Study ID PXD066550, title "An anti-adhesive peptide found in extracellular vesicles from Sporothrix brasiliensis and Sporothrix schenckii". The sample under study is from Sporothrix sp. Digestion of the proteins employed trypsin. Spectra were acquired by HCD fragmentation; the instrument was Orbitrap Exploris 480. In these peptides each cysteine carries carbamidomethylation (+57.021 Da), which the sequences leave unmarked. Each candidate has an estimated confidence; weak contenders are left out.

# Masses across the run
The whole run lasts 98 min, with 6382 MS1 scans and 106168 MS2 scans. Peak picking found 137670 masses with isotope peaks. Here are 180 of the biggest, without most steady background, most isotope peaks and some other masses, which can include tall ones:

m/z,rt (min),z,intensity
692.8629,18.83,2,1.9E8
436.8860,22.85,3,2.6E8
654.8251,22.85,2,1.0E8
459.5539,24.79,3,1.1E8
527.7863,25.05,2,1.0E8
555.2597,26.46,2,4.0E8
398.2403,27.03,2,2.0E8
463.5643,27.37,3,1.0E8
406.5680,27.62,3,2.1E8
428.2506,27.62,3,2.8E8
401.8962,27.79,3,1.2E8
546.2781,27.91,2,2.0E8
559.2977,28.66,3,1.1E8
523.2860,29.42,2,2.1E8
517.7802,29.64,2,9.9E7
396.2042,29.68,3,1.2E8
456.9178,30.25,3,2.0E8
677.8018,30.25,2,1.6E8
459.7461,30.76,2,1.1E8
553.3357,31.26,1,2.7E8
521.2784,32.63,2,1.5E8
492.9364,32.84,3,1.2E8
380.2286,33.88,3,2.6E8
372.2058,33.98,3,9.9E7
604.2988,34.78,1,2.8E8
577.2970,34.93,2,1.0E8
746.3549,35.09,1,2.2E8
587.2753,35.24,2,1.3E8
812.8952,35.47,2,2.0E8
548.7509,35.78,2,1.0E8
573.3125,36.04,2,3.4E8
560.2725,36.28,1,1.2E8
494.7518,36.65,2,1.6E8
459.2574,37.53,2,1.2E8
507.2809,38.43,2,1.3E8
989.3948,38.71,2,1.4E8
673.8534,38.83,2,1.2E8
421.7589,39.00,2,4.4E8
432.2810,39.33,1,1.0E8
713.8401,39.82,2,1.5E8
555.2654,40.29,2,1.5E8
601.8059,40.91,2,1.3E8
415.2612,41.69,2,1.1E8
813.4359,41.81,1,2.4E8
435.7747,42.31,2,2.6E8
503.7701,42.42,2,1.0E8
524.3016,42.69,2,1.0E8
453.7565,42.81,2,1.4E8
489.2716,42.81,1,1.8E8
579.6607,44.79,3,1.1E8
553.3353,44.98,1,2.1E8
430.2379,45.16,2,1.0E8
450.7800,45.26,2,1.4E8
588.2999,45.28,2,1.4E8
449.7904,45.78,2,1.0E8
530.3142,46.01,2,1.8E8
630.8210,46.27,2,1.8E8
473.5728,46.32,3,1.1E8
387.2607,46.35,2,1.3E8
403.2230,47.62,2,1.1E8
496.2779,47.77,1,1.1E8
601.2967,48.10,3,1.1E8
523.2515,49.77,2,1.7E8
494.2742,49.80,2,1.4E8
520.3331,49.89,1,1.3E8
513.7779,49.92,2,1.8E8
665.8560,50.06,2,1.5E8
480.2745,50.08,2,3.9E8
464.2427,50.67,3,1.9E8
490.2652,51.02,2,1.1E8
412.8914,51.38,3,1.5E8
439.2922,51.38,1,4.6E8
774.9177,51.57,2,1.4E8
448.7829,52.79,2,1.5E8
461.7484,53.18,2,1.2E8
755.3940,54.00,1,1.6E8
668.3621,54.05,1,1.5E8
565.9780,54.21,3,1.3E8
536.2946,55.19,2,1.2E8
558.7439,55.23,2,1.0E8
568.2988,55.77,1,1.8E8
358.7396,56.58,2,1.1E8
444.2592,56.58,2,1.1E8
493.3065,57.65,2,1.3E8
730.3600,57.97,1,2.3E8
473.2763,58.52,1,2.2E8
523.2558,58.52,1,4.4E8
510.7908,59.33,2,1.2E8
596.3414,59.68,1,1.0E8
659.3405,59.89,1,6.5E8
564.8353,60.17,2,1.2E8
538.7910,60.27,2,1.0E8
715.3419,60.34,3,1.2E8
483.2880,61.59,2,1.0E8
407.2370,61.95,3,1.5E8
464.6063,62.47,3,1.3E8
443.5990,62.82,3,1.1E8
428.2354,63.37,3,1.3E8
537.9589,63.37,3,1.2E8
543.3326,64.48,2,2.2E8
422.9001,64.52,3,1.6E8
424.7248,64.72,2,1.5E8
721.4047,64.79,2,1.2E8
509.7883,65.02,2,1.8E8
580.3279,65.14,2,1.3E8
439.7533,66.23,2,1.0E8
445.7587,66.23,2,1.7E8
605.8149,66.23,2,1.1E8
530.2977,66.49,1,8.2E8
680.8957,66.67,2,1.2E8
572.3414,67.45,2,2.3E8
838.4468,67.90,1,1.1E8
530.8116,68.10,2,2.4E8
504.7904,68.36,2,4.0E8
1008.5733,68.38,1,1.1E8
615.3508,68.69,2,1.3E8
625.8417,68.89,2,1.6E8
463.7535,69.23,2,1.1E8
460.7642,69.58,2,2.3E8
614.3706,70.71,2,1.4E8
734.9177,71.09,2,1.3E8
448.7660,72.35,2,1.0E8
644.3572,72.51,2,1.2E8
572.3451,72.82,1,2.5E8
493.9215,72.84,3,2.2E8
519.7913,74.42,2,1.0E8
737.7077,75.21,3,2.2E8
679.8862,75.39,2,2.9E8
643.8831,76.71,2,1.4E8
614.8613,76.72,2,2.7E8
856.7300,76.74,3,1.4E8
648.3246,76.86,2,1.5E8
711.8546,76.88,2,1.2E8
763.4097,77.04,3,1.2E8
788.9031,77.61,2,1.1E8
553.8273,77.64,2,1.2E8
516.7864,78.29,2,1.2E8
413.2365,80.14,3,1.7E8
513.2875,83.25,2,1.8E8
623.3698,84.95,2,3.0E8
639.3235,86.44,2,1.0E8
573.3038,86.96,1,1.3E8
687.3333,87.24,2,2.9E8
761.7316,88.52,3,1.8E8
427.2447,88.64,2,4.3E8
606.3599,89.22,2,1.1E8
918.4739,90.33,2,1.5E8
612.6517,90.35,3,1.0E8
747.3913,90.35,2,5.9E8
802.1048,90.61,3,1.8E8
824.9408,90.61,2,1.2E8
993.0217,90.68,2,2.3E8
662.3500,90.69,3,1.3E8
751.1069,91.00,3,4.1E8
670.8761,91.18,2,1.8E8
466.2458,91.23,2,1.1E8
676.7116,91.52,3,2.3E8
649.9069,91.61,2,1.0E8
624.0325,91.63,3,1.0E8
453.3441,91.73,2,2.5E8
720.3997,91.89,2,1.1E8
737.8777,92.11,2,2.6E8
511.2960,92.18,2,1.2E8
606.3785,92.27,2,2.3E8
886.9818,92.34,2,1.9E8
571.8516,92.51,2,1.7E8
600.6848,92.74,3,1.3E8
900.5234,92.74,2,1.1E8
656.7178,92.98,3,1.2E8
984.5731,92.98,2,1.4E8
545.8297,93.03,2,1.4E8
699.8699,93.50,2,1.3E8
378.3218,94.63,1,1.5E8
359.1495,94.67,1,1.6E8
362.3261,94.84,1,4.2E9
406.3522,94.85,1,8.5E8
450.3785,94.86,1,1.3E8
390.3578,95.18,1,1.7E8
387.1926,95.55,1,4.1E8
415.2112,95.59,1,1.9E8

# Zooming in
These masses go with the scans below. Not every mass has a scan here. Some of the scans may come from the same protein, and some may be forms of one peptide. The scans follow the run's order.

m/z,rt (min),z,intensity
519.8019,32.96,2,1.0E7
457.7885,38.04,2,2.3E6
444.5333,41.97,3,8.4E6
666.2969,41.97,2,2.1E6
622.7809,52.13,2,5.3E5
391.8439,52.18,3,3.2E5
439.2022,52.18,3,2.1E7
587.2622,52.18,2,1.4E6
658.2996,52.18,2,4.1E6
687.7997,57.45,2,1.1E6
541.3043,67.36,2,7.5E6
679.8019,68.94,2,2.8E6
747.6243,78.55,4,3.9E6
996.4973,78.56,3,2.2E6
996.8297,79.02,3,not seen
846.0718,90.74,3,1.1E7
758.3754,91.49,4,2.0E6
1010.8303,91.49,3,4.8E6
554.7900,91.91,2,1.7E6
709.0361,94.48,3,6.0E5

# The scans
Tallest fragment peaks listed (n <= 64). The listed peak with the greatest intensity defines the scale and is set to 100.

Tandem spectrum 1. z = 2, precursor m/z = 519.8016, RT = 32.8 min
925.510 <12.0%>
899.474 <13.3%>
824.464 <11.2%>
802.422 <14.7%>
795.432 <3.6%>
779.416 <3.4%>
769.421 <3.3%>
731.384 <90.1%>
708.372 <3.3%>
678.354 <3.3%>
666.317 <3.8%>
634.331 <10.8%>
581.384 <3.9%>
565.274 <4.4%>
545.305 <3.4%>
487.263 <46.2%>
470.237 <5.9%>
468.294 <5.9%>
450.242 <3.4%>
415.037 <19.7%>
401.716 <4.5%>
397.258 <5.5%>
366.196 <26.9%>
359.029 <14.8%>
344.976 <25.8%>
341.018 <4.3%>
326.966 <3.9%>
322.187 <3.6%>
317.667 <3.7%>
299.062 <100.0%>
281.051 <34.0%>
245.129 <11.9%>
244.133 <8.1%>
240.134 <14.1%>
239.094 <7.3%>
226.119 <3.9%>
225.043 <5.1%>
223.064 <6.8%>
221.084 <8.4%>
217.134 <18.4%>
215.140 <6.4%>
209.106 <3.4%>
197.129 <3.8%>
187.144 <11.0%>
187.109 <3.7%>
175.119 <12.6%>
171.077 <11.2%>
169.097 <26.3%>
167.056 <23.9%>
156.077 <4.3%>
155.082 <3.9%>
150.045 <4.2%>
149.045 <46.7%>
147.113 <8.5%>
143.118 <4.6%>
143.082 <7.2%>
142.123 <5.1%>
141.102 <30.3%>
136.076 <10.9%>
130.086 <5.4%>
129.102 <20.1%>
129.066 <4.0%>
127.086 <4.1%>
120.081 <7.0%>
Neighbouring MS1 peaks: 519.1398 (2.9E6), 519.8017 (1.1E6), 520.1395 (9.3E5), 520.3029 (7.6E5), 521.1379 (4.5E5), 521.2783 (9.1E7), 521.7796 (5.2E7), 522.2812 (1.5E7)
Match: ITDQIAHLK
Estimated confidence: probable
Source protein: Lipid-binding protein (LSP1, A0ABP0BKD6, Sporothrix eucalyptigena)
Annotated peaks: 147.11 y1 +K, 397.26 y3 +HL, 468.29 y4 +A, 581.38 y5 +I, 824.46 y7 +DQ, 925.51 y8 +T, 215.14 b2 +IT, 779.42 b7, 129.10 y1-H2O, 130.09 y1-NH3, 197.13 b2-H2O, 187.14 a2

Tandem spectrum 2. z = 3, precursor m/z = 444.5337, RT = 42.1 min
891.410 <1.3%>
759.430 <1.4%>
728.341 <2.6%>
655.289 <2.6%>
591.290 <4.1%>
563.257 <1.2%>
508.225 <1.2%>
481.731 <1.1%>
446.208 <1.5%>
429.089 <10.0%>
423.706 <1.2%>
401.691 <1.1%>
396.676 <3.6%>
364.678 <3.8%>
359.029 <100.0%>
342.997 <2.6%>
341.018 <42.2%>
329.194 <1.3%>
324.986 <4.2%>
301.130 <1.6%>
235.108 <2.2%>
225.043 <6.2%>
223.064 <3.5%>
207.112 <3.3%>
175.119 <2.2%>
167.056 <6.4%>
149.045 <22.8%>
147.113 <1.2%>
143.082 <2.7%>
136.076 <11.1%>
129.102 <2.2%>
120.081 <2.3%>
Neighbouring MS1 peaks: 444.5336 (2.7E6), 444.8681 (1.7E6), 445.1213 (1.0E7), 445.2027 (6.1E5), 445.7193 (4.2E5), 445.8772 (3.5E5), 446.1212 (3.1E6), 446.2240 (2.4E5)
Match: AAYAYHFDAM(ox)R
Estimated confidence: probable
Source protein: Lipid-binding protein (LSP1, A0ABP0BKD6, Sporothrix eucalyptigena)
Annotated peaks: 175.12 y1 +R, 508.23 y4 +DAM(ox), 655.29 y5 +F, 396.68 y6 2+ +H, 143.08 b2 +AA, 329.19 y3-CH4SO, 591.29 y5-CH4SO, 364.68 y6-CH4SO 2+, 891.41 y7-CH4SO, 120.08 immonium F, 136.08 immonium Y

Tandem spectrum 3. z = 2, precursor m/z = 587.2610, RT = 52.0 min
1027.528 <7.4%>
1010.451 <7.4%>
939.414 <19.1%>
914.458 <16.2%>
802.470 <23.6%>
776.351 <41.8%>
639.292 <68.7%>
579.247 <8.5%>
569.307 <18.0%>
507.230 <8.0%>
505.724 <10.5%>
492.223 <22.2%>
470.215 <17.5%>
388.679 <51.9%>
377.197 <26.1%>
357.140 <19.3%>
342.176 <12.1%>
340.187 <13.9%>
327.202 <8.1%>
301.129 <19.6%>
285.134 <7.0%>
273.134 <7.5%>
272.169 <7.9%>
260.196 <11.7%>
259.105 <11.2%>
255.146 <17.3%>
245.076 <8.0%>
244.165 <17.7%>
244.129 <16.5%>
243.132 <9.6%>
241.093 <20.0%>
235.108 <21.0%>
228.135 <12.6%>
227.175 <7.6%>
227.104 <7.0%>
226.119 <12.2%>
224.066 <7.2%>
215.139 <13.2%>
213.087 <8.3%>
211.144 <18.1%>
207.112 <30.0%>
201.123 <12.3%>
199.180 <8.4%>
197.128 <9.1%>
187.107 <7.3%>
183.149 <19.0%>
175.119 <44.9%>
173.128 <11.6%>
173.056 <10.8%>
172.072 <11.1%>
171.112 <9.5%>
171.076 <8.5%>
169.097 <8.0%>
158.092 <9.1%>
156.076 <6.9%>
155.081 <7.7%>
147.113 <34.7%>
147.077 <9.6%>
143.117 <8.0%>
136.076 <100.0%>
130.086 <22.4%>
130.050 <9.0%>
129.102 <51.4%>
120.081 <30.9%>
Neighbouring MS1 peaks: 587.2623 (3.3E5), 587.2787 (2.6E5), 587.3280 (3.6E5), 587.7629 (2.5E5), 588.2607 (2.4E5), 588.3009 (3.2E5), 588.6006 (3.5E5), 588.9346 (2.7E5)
Match: YAYHFDAMR
Estimated confidence: secure
Source protein: Lipid-binding protein (LSP1, A0ABP0BKD6, Sporothrix eucalyptigena)
Annotated peaks: 175.12 y1 +R, 377.20 y3 +AM, 492.22 y4 +D, 639.29 y5 +F, 776.35 y6 +H, 388.68 y6 2+, 939.41 y7 +Y, 470.22 y7 2+, 1010.45 y8 +A, 235.11 b2 +YA, 158.09 y1-NH3, 207.11 a2, 273.13 internal-YH-CO, 285.13 internal-HF, 301.13 internal-YH, 120.08 immonium F, 136.08 immonium Y

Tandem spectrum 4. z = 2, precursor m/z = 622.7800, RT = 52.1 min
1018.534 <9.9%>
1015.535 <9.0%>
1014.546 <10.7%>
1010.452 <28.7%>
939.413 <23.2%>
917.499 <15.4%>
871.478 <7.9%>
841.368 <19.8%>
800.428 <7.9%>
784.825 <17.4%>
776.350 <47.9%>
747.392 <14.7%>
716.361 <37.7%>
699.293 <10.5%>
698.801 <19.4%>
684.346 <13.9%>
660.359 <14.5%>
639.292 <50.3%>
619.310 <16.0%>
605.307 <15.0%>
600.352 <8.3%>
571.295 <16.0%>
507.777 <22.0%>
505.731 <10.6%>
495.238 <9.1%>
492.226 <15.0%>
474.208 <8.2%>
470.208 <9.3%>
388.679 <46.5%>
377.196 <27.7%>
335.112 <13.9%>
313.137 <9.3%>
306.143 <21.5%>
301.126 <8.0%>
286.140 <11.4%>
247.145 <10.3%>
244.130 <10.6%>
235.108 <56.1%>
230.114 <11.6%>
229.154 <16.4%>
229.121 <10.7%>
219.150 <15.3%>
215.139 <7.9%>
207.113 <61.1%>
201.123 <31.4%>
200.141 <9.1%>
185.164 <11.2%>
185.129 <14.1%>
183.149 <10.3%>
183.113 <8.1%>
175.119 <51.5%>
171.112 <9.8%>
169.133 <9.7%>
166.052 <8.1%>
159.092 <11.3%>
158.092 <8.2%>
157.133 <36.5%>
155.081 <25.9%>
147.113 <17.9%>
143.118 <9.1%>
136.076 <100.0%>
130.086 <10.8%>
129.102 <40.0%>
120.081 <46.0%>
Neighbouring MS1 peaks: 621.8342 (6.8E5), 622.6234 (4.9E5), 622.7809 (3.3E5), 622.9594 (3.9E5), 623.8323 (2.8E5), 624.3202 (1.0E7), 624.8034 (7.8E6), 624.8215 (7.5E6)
Against scan 3, the neutral mass is about 71.04 Da heavier. Recurring here: that scan's y1, y3, y4, y5, y6, y6 2+ and y8. Moved by the same mass, divided by the ion's charge: that scan's b2 to 306.14 (b3 here), y7 2+ to 505.73 (y8 2+ here).
Match: AYAYHFDAMR
Estimated confidence: secure
Source protein: Lipid-binding protein (LSP1, A0ABP0BKD6, Sporothrix eucalyptigena)
Annotated peaks: 175.12 y1 +R, 377.20 y3 +AM, 492.23 y4 +D, 639.29 y5 +F, 776.35 y6 +H, 388.68 y6 2+, 1010.45 y8 +AY, 505.73 y8 2+, 235.11 b2 +AY, 306.14 b3 +A, 470.21 b8 2+, 158.09 y1-NH3, 207.11 a2, 120.08 immonium F, 136.08 immonium Y

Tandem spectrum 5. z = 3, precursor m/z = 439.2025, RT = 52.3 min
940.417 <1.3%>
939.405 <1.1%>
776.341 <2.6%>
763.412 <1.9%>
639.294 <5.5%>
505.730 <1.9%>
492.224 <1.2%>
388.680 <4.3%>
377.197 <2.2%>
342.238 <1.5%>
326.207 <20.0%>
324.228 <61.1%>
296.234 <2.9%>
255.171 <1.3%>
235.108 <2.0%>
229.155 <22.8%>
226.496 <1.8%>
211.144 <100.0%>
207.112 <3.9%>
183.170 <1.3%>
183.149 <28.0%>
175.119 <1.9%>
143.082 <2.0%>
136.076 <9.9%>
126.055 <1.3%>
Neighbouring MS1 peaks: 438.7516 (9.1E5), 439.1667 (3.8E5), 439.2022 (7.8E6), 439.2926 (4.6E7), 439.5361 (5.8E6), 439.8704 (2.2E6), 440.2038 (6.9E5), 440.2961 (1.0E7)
Compared with scan 2, the neutral mass is about 15.99 Da lighter. Shared peaks include scan 2's b2 and y1. Moved by the same mass, divided by the ion's charge: that scan's y4 to 492.22, y5 to 639.29, y6 2+ to 388.68.
Match: AAYAYHFDAMR
Estimated confidence: probable
Source protein: Lipid-binding protein (LSP1, A0ABP0BKD6, Sporothrix eucalyptigena)
Annotated peaks: 175.12 y1 +R, 377.20 y3 +AM, 492.22 y4 +D, 639.29 y5 +F, 388.68 y6 2+ +H, 143.08 b2 +AA, 939.41 b8, 136.08 immonium Y, 940.42 b8 isotope

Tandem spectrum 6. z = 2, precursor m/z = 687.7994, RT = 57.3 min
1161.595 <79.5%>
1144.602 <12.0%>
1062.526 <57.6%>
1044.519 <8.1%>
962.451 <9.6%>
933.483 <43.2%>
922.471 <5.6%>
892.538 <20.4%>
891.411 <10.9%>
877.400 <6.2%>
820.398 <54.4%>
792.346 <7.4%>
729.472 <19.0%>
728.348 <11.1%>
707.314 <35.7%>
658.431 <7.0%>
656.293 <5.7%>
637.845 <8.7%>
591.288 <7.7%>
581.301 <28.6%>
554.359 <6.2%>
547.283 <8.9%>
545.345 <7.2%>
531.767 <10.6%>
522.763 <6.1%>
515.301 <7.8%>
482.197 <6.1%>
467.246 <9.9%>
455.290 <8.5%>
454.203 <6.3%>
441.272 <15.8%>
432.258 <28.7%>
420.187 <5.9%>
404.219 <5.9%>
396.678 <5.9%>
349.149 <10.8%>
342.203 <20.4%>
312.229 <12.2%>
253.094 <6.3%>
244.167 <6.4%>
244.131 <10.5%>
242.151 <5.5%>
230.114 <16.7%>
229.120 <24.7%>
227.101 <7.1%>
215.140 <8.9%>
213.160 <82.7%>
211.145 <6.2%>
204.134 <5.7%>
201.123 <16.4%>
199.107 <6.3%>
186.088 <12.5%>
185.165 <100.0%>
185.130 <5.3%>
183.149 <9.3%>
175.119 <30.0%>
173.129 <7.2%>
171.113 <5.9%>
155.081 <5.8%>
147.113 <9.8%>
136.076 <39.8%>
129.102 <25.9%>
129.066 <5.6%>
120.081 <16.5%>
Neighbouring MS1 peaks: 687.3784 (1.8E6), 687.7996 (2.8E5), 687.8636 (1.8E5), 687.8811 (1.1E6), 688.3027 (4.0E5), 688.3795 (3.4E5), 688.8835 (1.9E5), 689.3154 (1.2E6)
Match: not identified

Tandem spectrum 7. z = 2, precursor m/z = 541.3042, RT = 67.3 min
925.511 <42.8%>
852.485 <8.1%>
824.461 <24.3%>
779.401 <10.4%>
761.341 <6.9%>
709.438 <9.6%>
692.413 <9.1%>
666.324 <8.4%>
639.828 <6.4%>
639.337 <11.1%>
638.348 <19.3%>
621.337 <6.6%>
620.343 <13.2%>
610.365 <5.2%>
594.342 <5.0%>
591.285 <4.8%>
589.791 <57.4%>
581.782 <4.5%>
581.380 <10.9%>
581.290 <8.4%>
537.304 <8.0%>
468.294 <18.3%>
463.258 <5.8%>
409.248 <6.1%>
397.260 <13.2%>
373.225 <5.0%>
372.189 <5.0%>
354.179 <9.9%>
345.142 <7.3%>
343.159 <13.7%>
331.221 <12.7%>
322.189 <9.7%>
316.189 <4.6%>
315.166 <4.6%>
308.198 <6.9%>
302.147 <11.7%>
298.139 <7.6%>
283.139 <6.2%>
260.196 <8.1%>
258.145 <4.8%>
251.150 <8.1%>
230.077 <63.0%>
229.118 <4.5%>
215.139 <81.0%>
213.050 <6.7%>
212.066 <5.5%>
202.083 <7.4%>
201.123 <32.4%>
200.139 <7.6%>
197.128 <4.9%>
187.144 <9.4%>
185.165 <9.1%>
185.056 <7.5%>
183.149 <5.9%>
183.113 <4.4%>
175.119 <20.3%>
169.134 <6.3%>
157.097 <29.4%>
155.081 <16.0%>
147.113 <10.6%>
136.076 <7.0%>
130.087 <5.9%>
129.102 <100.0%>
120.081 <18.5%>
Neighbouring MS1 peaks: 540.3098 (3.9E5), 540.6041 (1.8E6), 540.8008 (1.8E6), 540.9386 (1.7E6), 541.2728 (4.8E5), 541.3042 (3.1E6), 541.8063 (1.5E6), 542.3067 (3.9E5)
Against scan 1, the neutral mass is about 43.01 Da heavier. The peaks in common include that scan's y1, y3, y4, y5, y7 and y8. Shifted by that mass: scan 1's b2 to 258.15.
Match: (carb)-ITDQIAHLK
Estimated confidence: probable
Source protein: Lipid-binding protein (LSP1, A0ABP0BKD6, Sporothrix eucalyptigena)
Annotated peaks: 147.11 y1 +K, 260.20 y2 +L, 397.26 y3 +H, 468.29 y4 +A, 581.38 y5 +I, 709.44 y6 +Q, 824.46 y7 +D, 925.51 y8 +T, 463.26 y8 2+, 157.10 b1 +(carb)-I, 258.15 b2 +T, 130.09 y1-NH3, 692.41 y6-NH3, 129.10 a1, 322.19 internal-IAH, 345.14 internal-TDQ

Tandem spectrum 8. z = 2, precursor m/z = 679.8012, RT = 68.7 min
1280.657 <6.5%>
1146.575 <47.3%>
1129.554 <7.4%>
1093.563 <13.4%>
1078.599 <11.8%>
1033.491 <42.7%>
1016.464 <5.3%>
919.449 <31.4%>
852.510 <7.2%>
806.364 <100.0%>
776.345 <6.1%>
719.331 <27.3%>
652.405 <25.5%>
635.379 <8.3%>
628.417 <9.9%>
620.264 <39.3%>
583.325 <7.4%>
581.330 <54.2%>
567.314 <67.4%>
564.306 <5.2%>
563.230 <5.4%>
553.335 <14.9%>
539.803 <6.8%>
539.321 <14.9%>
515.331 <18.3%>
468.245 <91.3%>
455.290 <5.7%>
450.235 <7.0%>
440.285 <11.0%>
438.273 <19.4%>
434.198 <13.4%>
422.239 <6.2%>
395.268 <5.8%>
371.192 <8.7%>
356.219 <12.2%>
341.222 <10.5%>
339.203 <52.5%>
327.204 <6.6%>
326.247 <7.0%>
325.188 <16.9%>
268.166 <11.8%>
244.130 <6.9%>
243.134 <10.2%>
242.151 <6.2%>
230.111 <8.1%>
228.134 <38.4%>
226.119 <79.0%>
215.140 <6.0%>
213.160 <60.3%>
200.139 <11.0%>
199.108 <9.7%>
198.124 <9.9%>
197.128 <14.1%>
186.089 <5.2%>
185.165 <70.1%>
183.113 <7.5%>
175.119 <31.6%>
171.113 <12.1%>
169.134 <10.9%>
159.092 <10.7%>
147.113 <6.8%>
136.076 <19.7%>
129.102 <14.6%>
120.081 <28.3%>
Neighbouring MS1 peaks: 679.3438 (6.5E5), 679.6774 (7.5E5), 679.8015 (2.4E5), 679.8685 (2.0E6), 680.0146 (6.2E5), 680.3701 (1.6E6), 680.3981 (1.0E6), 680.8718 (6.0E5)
Match: no peptide assigned

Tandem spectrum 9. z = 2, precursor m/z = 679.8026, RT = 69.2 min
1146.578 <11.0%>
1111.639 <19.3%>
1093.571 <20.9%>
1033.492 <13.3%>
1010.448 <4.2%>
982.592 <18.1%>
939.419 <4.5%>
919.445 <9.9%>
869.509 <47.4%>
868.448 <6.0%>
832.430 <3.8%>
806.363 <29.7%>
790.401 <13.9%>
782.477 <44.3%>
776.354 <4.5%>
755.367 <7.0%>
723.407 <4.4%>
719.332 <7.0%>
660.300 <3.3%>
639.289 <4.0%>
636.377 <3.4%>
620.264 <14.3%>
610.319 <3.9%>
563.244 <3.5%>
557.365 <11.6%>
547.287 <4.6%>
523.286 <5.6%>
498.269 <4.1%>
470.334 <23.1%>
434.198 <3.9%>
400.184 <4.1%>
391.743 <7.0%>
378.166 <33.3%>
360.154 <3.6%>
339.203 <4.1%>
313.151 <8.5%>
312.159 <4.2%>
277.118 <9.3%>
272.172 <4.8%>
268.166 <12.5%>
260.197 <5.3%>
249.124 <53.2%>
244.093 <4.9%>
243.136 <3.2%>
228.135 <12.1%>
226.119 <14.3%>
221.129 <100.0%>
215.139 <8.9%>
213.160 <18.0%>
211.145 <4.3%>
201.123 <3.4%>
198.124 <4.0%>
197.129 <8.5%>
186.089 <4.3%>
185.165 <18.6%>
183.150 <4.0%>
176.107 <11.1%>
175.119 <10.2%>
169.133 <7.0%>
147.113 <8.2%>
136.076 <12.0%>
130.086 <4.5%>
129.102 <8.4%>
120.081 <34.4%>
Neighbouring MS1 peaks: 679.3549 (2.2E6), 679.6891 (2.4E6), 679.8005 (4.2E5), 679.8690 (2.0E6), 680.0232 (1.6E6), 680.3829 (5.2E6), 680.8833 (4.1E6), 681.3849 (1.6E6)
Match: (carb)-AAYAYHFDAMR
Estimated confidence: outside chance
Source protein: Lipid-binding protein (LSP1, A0ABP0BKD6, Sporothrix eucalyptigena), if the peptide is right
Annotated peaks: 175.12 y1 +R, 639.29 y5, 776.35 y6 +H, 939.42 y7 +Y, 1010.45 y8 +A, 186.09 b2 +(carb)-AA, 434.20 b7 2+, 120.08 immonium F, 136.08 immonium Y

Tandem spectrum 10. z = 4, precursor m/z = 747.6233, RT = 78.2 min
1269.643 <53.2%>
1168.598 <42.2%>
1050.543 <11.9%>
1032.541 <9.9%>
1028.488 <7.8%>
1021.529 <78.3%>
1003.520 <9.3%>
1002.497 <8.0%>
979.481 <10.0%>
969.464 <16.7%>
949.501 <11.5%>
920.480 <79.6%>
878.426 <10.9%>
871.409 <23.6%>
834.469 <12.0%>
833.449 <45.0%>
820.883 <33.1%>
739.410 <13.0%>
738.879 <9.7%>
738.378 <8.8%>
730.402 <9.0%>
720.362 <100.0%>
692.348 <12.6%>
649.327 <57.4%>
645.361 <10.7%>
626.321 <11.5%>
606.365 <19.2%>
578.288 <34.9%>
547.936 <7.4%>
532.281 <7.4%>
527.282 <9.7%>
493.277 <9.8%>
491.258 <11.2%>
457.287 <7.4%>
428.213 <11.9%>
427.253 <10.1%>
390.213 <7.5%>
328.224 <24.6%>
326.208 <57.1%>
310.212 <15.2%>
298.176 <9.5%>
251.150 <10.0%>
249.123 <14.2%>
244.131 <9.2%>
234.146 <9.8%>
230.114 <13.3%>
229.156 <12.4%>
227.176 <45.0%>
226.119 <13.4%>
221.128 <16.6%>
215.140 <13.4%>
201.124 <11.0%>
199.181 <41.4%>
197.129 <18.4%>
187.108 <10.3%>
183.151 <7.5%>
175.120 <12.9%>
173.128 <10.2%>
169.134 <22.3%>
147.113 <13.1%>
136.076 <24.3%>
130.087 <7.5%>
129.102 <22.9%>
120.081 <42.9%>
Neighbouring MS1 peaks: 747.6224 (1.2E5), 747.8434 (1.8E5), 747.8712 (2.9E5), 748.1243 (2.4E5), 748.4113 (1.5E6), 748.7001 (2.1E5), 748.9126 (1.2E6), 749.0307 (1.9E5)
Match: HLLELIDDTPVTPGETRPAYDGYEASK
Estimated confidence: probable
Source protein: Lipid-binding protein (LSP1, A0ABP0BKD6, Sporothrix eucalyptigena)
Annotated peaks: 147.11 y1 +K, 234.15 y2 +S, 820.88 y15 2+, 871.41 y16 2+ +T, 969.46 y18 2+ +PV, 251.15 b2 +HL, 493.28 b4 +LE, 606.37 b5 +L, 834.47 b7 +ID, 949.50 b8 +D, 1050.54 b9 +T, 129.10 y1-H2O, 130.09 y1-NH3, 1032.54 b9-H2O, 136.08 immonium Y
Apparently also in the isolation window: LLTFTSLAASTQSR, charge 2, m/z 748.41; its peaks: 175.12 y1, 227.18 b2, 328.22 b3, 390.21 y3, 491.26 y4, 578.29 y5, 649.33 y6, 720.36 y7, 833.45 y8, 920.48 y9, 1021.53 y10, 1168.60 y11, 1269.64 y12

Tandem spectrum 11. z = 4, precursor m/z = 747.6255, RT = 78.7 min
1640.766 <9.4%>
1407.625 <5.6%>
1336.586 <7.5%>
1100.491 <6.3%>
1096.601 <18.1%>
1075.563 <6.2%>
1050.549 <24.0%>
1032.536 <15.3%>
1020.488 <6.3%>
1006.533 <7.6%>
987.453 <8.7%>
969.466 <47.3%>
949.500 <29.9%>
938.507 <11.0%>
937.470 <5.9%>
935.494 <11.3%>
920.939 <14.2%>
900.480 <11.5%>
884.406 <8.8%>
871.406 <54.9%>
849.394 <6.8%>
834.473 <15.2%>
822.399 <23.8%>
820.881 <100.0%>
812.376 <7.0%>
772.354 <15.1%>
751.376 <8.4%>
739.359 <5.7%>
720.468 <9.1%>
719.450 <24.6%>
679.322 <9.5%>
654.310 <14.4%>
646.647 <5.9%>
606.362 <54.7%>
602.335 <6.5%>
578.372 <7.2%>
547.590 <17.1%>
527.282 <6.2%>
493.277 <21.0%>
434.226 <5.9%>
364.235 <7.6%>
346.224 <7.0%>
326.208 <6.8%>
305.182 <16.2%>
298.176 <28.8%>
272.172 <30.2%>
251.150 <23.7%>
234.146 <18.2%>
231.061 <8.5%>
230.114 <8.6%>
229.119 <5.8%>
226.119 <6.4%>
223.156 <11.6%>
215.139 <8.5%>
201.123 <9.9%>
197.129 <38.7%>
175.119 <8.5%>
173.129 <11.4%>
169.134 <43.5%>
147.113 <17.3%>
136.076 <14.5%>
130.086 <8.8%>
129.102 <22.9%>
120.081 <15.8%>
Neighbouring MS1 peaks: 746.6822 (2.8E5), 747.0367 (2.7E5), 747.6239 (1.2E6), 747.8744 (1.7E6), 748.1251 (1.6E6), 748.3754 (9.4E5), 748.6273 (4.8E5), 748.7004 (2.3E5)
The same precursor as scan 10. Recurring here: that scan's b7, b8, b9, y1, y2, y15 2+, y16 2+ and y18 2+.
Match: HLLELIDDTPVTPGETRPAYDGYEASK
Estimated confidence: secure
Source protein: Lipid-binding protein (LSP1, A0ABP0BKD6, Sporothrix eucalyptigena)
Annotated peaks: 147.11 y1 +K, 234.15 y2 +S, 305.18 y3 +A, 434.23 y4 +E, 654.31 y6 +GY, 1100.49 y10, 679.32 y12 2+ +TR, 772.35 y14 2+ +GE, 1640.77 y15 +P, 820.88 y15 2+, 547.59 y15 3+, 871.41 y16 2+ +T, 920.94 y17 2+ +V, 969.47 y18 2+ +P, 646.65 y18 3+, 251.15 b2 +HL, 364.24 b3 +L, 493.28 b4 +E, 606.36 b5 +L, 719.45 b6 +I, 834.47 b7 +D, 949.50 b8 +D, 1050.55 b9 +T, 129.10 y1-H2O, 130.09 y1-NH3, 812.38 y15-NH3 2+, 346.22 b3-H2O, 1032.54 b9-H2O, 935.49 b17-H2O 2+, 223.16 a2, 169.13 internal-PV-CO, 173.13 internal-VT-CO, 197.13 internal-PV, 201.12 internal-VT, 229.12 internal-ID, 231.06 internal-DD, 298.18 internal-TPV, 136.08 immonium Y

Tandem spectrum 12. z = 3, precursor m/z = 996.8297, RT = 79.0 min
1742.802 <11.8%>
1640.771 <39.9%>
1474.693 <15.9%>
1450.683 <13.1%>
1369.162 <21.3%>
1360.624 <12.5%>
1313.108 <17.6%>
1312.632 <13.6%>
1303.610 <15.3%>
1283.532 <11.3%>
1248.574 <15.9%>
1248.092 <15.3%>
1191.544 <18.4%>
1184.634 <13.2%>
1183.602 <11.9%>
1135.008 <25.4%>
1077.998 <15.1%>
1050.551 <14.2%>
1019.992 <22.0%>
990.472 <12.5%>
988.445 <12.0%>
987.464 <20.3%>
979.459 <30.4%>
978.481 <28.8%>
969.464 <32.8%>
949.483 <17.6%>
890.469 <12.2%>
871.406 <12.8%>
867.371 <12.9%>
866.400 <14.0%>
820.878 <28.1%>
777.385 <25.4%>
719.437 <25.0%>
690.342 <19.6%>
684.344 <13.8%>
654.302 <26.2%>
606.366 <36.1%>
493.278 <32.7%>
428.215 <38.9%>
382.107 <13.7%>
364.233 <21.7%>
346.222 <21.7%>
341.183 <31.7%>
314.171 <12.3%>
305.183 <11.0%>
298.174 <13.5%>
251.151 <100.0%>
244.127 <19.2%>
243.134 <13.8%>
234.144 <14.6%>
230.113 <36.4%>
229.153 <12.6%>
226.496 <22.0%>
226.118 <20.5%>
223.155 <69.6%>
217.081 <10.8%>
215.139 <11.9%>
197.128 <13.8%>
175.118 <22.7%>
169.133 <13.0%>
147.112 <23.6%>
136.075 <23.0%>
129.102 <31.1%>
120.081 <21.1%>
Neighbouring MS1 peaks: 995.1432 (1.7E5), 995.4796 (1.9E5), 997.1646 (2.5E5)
Match: HLLELIDDTPVTPGETRPAYDGYEASK via the M+1 peak
Estimated confidence: secure
Source protein: Lipid-binding protein (LSP1, A0ABP0BKD6, Sporothrix eucalyptigena)
Annotated peaks: 147.11 y1 +K, 234.14 y2 +S, 305.18 y3 +A, 654.30 y6 +GYE, 1640.77 y15, 820.88 y15 2+, 871.41 y16 2+ +T, 969.46 y18 2+ +PV, 1019.99 y19 2+ +T, 1135.01 y21 2+ +DD, 1191.54 y22 2+ +I, 1248.09 y23 2+ +L, 1312.63 y24 2+ +E, 1369.16 y25 2+ +L, 251.15 b2 +HL, 364.23 b3 +L, 493.28 b4 +E, 606.37 b5 +L, 719.44 b6 +I, 949.48 b8 +DD, 1050.55 b9 +T, 129.10 y1-H2O, 1303.61 y24-H2O 2+, 1360.62 y25-NH3 2+, 346.22 b3-H2O, 223.16 a2, 990.47 parent-H2O 3+, 169.13 internal-PV-CO, 197.13 internal-PV, 215.14 internal-LE-CO, 217.08 internal-DT, 243.13 internal-LE, 298.17 internal-TPV, 136.08 immonium Y

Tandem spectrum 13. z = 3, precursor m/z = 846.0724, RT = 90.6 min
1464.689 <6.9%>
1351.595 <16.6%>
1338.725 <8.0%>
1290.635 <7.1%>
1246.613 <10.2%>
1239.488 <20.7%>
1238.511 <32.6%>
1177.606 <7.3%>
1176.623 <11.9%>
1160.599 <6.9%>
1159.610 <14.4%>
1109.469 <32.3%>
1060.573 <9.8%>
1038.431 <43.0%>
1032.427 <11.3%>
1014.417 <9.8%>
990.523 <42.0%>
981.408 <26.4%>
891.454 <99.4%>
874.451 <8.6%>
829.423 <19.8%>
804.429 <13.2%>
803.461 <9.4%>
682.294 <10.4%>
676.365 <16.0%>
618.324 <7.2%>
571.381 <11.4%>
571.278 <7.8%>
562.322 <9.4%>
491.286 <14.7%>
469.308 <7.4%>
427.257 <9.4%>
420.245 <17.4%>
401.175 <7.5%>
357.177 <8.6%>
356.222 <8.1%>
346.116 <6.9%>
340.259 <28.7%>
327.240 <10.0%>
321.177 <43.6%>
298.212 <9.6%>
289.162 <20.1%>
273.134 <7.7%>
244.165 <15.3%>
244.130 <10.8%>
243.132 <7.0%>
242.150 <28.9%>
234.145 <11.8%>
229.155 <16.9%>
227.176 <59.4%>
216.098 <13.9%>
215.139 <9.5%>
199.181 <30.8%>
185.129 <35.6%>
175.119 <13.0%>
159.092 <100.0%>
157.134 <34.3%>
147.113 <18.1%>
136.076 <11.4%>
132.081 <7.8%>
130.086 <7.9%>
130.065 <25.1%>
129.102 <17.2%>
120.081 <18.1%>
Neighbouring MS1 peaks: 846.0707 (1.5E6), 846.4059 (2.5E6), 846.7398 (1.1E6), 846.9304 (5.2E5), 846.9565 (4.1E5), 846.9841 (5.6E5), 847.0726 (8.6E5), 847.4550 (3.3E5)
Match: AIIQDCEDSLTNWVSQNAAVSSK
Estimated confidence: secure
Source protein: Lipid-binding protein (LSP1, A0ABP0BKD6, Sporothrix eucalyptigena)
Annotated peaks: 147.11 y1 +K, 234.15 y2 +S, 321.18 y3 +S, 420.25 y4 +V, 491.29 y5 +A, 562.32 y6 +A, 676.37 y7 +N, 804.43 y8 +Q, 891.45 y9 +S, 990.52 y10 +V, 1290.64 y12 +NW, 185.13 b2 +AI, 298.21 b3 +I, 1032.43 b9, 129.10 y1-H2O, 130.09 y1-NH3, 1014.42 b9-H2O, 157.13 a2, 199.18 internal-II-CO, 215.14 internal-LT, 216.10 internal-TN, 227.18 internal-II, 242.15 internal-IQ, 357.18 internal-IQD, 401.18 internal-SQNA, 159.09 immonium W

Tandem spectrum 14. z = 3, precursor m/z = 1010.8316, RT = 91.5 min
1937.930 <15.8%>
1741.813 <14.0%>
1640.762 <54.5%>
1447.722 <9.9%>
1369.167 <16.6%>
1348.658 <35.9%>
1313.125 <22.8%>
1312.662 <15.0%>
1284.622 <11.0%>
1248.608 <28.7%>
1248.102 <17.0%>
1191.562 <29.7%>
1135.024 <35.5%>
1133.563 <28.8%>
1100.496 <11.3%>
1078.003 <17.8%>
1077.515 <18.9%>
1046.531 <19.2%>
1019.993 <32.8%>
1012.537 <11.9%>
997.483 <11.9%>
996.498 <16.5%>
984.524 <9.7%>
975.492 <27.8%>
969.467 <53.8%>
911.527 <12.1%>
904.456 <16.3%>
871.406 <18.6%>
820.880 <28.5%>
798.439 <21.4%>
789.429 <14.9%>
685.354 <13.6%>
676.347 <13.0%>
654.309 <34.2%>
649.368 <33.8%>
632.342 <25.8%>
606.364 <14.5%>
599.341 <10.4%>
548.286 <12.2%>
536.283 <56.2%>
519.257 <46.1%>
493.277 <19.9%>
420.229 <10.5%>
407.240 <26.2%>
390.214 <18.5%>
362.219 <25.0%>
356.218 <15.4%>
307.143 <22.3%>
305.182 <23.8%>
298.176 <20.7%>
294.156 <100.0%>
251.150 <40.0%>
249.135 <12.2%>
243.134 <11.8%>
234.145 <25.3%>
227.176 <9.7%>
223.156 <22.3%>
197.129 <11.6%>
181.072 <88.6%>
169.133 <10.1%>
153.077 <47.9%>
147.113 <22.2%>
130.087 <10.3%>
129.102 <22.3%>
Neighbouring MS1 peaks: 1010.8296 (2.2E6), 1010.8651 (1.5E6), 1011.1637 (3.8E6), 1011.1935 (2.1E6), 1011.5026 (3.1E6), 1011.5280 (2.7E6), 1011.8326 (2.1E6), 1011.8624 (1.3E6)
Compared with scan 11, this peptide measures about 43.00 Da heavier. Shared peaks include scan 11's y2, y3, y6, y10, y15, y15 2+, y16 2+ and y18 2+. Moved by the same mass: that scan's b2 to 294.16, b3 to 407.24, b4 to 536.28, b5 to 649.37.
Match: (carb)-HLLELIDDTPVTPGETRPAYDGYEASK
Estimated confidence: probable
Source protein: Lipid-binding protein (LSP1, A0ABP0BKD6, Sporothrix eucalyptigena)
Annotated peaks: 147.11 y1 +K, 234.15 y2 +S, 305.18 y3 +A, 654.31 y6 +GYE, 1100.50 y10, 1640.76 y15, 820.88 y15 2+, 1741.81 y16 +T, 871.41 y16 2+, 1937.93 y18 +PV, 969.47 y18 2+, 1019.99 y19 2+ +T, 1135.02 y21 2+ +DD, 1191.56 y22 2+ +I, 1248.10 y23 2+ +L, 1369.17 y25 2+ +LE, 181.07 b1 +(carb)-H, 294.16 b2 +L, 407.24 b3 +L, 536.28 b4 +E, 649.37 b5 +L, 129.10 y1-H2O, 130.09 y1-NH3, 153.08 a1, 169.13 internal-PV-CO, 197.13 internal-PV, 227.18 internal-LL, 243.13 internal-LE, 298.18 internal-TPV, 356.22 internal-LLE, 1248.61 y23 2+ isotope

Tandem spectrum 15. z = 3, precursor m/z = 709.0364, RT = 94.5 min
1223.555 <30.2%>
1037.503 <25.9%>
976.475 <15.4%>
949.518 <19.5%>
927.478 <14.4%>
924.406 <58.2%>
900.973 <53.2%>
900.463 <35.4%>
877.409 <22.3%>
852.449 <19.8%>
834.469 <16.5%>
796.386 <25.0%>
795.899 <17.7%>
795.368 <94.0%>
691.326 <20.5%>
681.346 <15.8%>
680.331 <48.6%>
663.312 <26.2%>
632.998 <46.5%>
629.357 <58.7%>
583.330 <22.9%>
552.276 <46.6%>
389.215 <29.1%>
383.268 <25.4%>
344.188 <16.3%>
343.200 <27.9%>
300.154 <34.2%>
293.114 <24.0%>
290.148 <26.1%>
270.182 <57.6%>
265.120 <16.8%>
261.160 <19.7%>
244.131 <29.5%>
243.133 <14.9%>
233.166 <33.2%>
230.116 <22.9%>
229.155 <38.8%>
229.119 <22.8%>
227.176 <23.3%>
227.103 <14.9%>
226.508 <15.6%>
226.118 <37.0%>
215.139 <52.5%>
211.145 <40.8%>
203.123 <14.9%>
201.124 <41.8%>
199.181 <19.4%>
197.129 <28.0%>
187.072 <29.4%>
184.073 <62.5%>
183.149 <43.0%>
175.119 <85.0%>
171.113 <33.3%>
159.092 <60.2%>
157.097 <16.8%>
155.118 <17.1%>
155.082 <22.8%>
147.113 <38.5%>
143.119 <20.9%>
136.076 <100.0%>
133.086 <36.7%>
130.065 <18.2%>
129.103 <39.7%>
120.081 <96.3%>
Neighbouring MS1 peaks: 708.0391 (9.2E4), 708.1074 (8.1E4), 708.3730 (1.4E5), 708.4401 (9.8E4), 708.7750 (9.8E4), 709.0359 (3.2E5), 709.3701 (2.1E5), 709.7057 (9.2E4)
Match: LGVLIYEIGELEDQYVDR via the M+1 peak
Estimated confidence: secure
Source protein: Lipid-binding protein (LSP1, A0ABP0BKD6, Sporothrix eucalyptigena)
Annotated peaks: 175.12 y1 +R, 290.15 y2 +D, 389.22 y3 +V, 552.28 y4 +Y, 680.33 y5 +Q, 795.37 y6 +D, 924.41 y7 +E, 1037.50 y8 +L, 1223.56 y10 +GE, 171.11 b2 +LG, 270.18 b3 +V, 383.27 b4 +L, 663.31 y5-NH3, 143.12 a2, 300.15 internal-EIG, 136.08 immonium Y

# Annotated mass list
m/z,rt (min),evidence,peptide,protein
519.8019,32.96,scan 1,ITDQIAHLK,LSP1
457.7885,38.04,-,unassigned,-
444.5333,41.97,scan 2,AAYAYHFDAM(ox)R,LSP1
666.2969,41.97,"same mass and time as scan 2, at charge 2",AAYAYHFDAM(ox)R,LSP1
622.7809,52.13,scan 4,AYAYHFDAMR,LSP1
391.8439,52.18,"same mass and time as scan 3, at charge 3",YAYHFDAMR,LSP1
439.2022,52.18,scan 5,AAYAYHFDAMR,LSP1
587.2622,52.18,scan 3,YAYHFDAMR,LSP1
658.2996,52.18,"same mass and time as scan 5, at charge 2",AAYAYHFDAMR,LSP1
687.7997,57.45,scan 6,unassigned,-
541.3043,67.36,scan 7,(carb)-ITDQIAHLK,LSP1
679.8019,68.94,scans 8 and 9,(carb)-AAYAYHFDAMR (only a guess),"LSP1, if the peptide is right"
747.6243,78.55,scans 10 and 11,HLLELIDDTPVTPGETRPAYDGYEASK,LSP1
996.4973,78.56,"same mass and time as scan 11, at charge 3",HLLELIDDTPVTPGETRPAYDGYEASK,LSP1
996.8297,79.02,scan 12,HLLELIDDTPVTPGETRPAYDGYEASK via the M+1 peak,LSP1
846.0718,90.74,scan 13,AIIQDCEDSLTNWVSQNAAVSSK,LSP1
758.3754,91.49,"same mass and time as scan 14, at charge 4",(carb)-HLLELIDDTPVTPGETRPAYDGYEASK,LSP1
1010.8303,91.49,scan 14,(carb)-HLLELIDDTPVTPGETRPAYDGYEASK,LSP1
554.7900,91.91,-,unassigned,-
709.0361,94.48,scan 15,LGVLIYEIGELEDQYVDR via the M+1 peak,LSP1

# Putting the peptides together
- Scans 1, 2, 3, 4, 5, 7, 10, 11, 12, 13, 14 and 15: 7 peptides of Lipid-binding protein (LSP1, A0ABP0BKD6, Sporothrix eucalyptigena). These scans cover residues 105-122, 150-158, 198-208 and 223-272 of its 361 residues. Scan 9 may belong here too.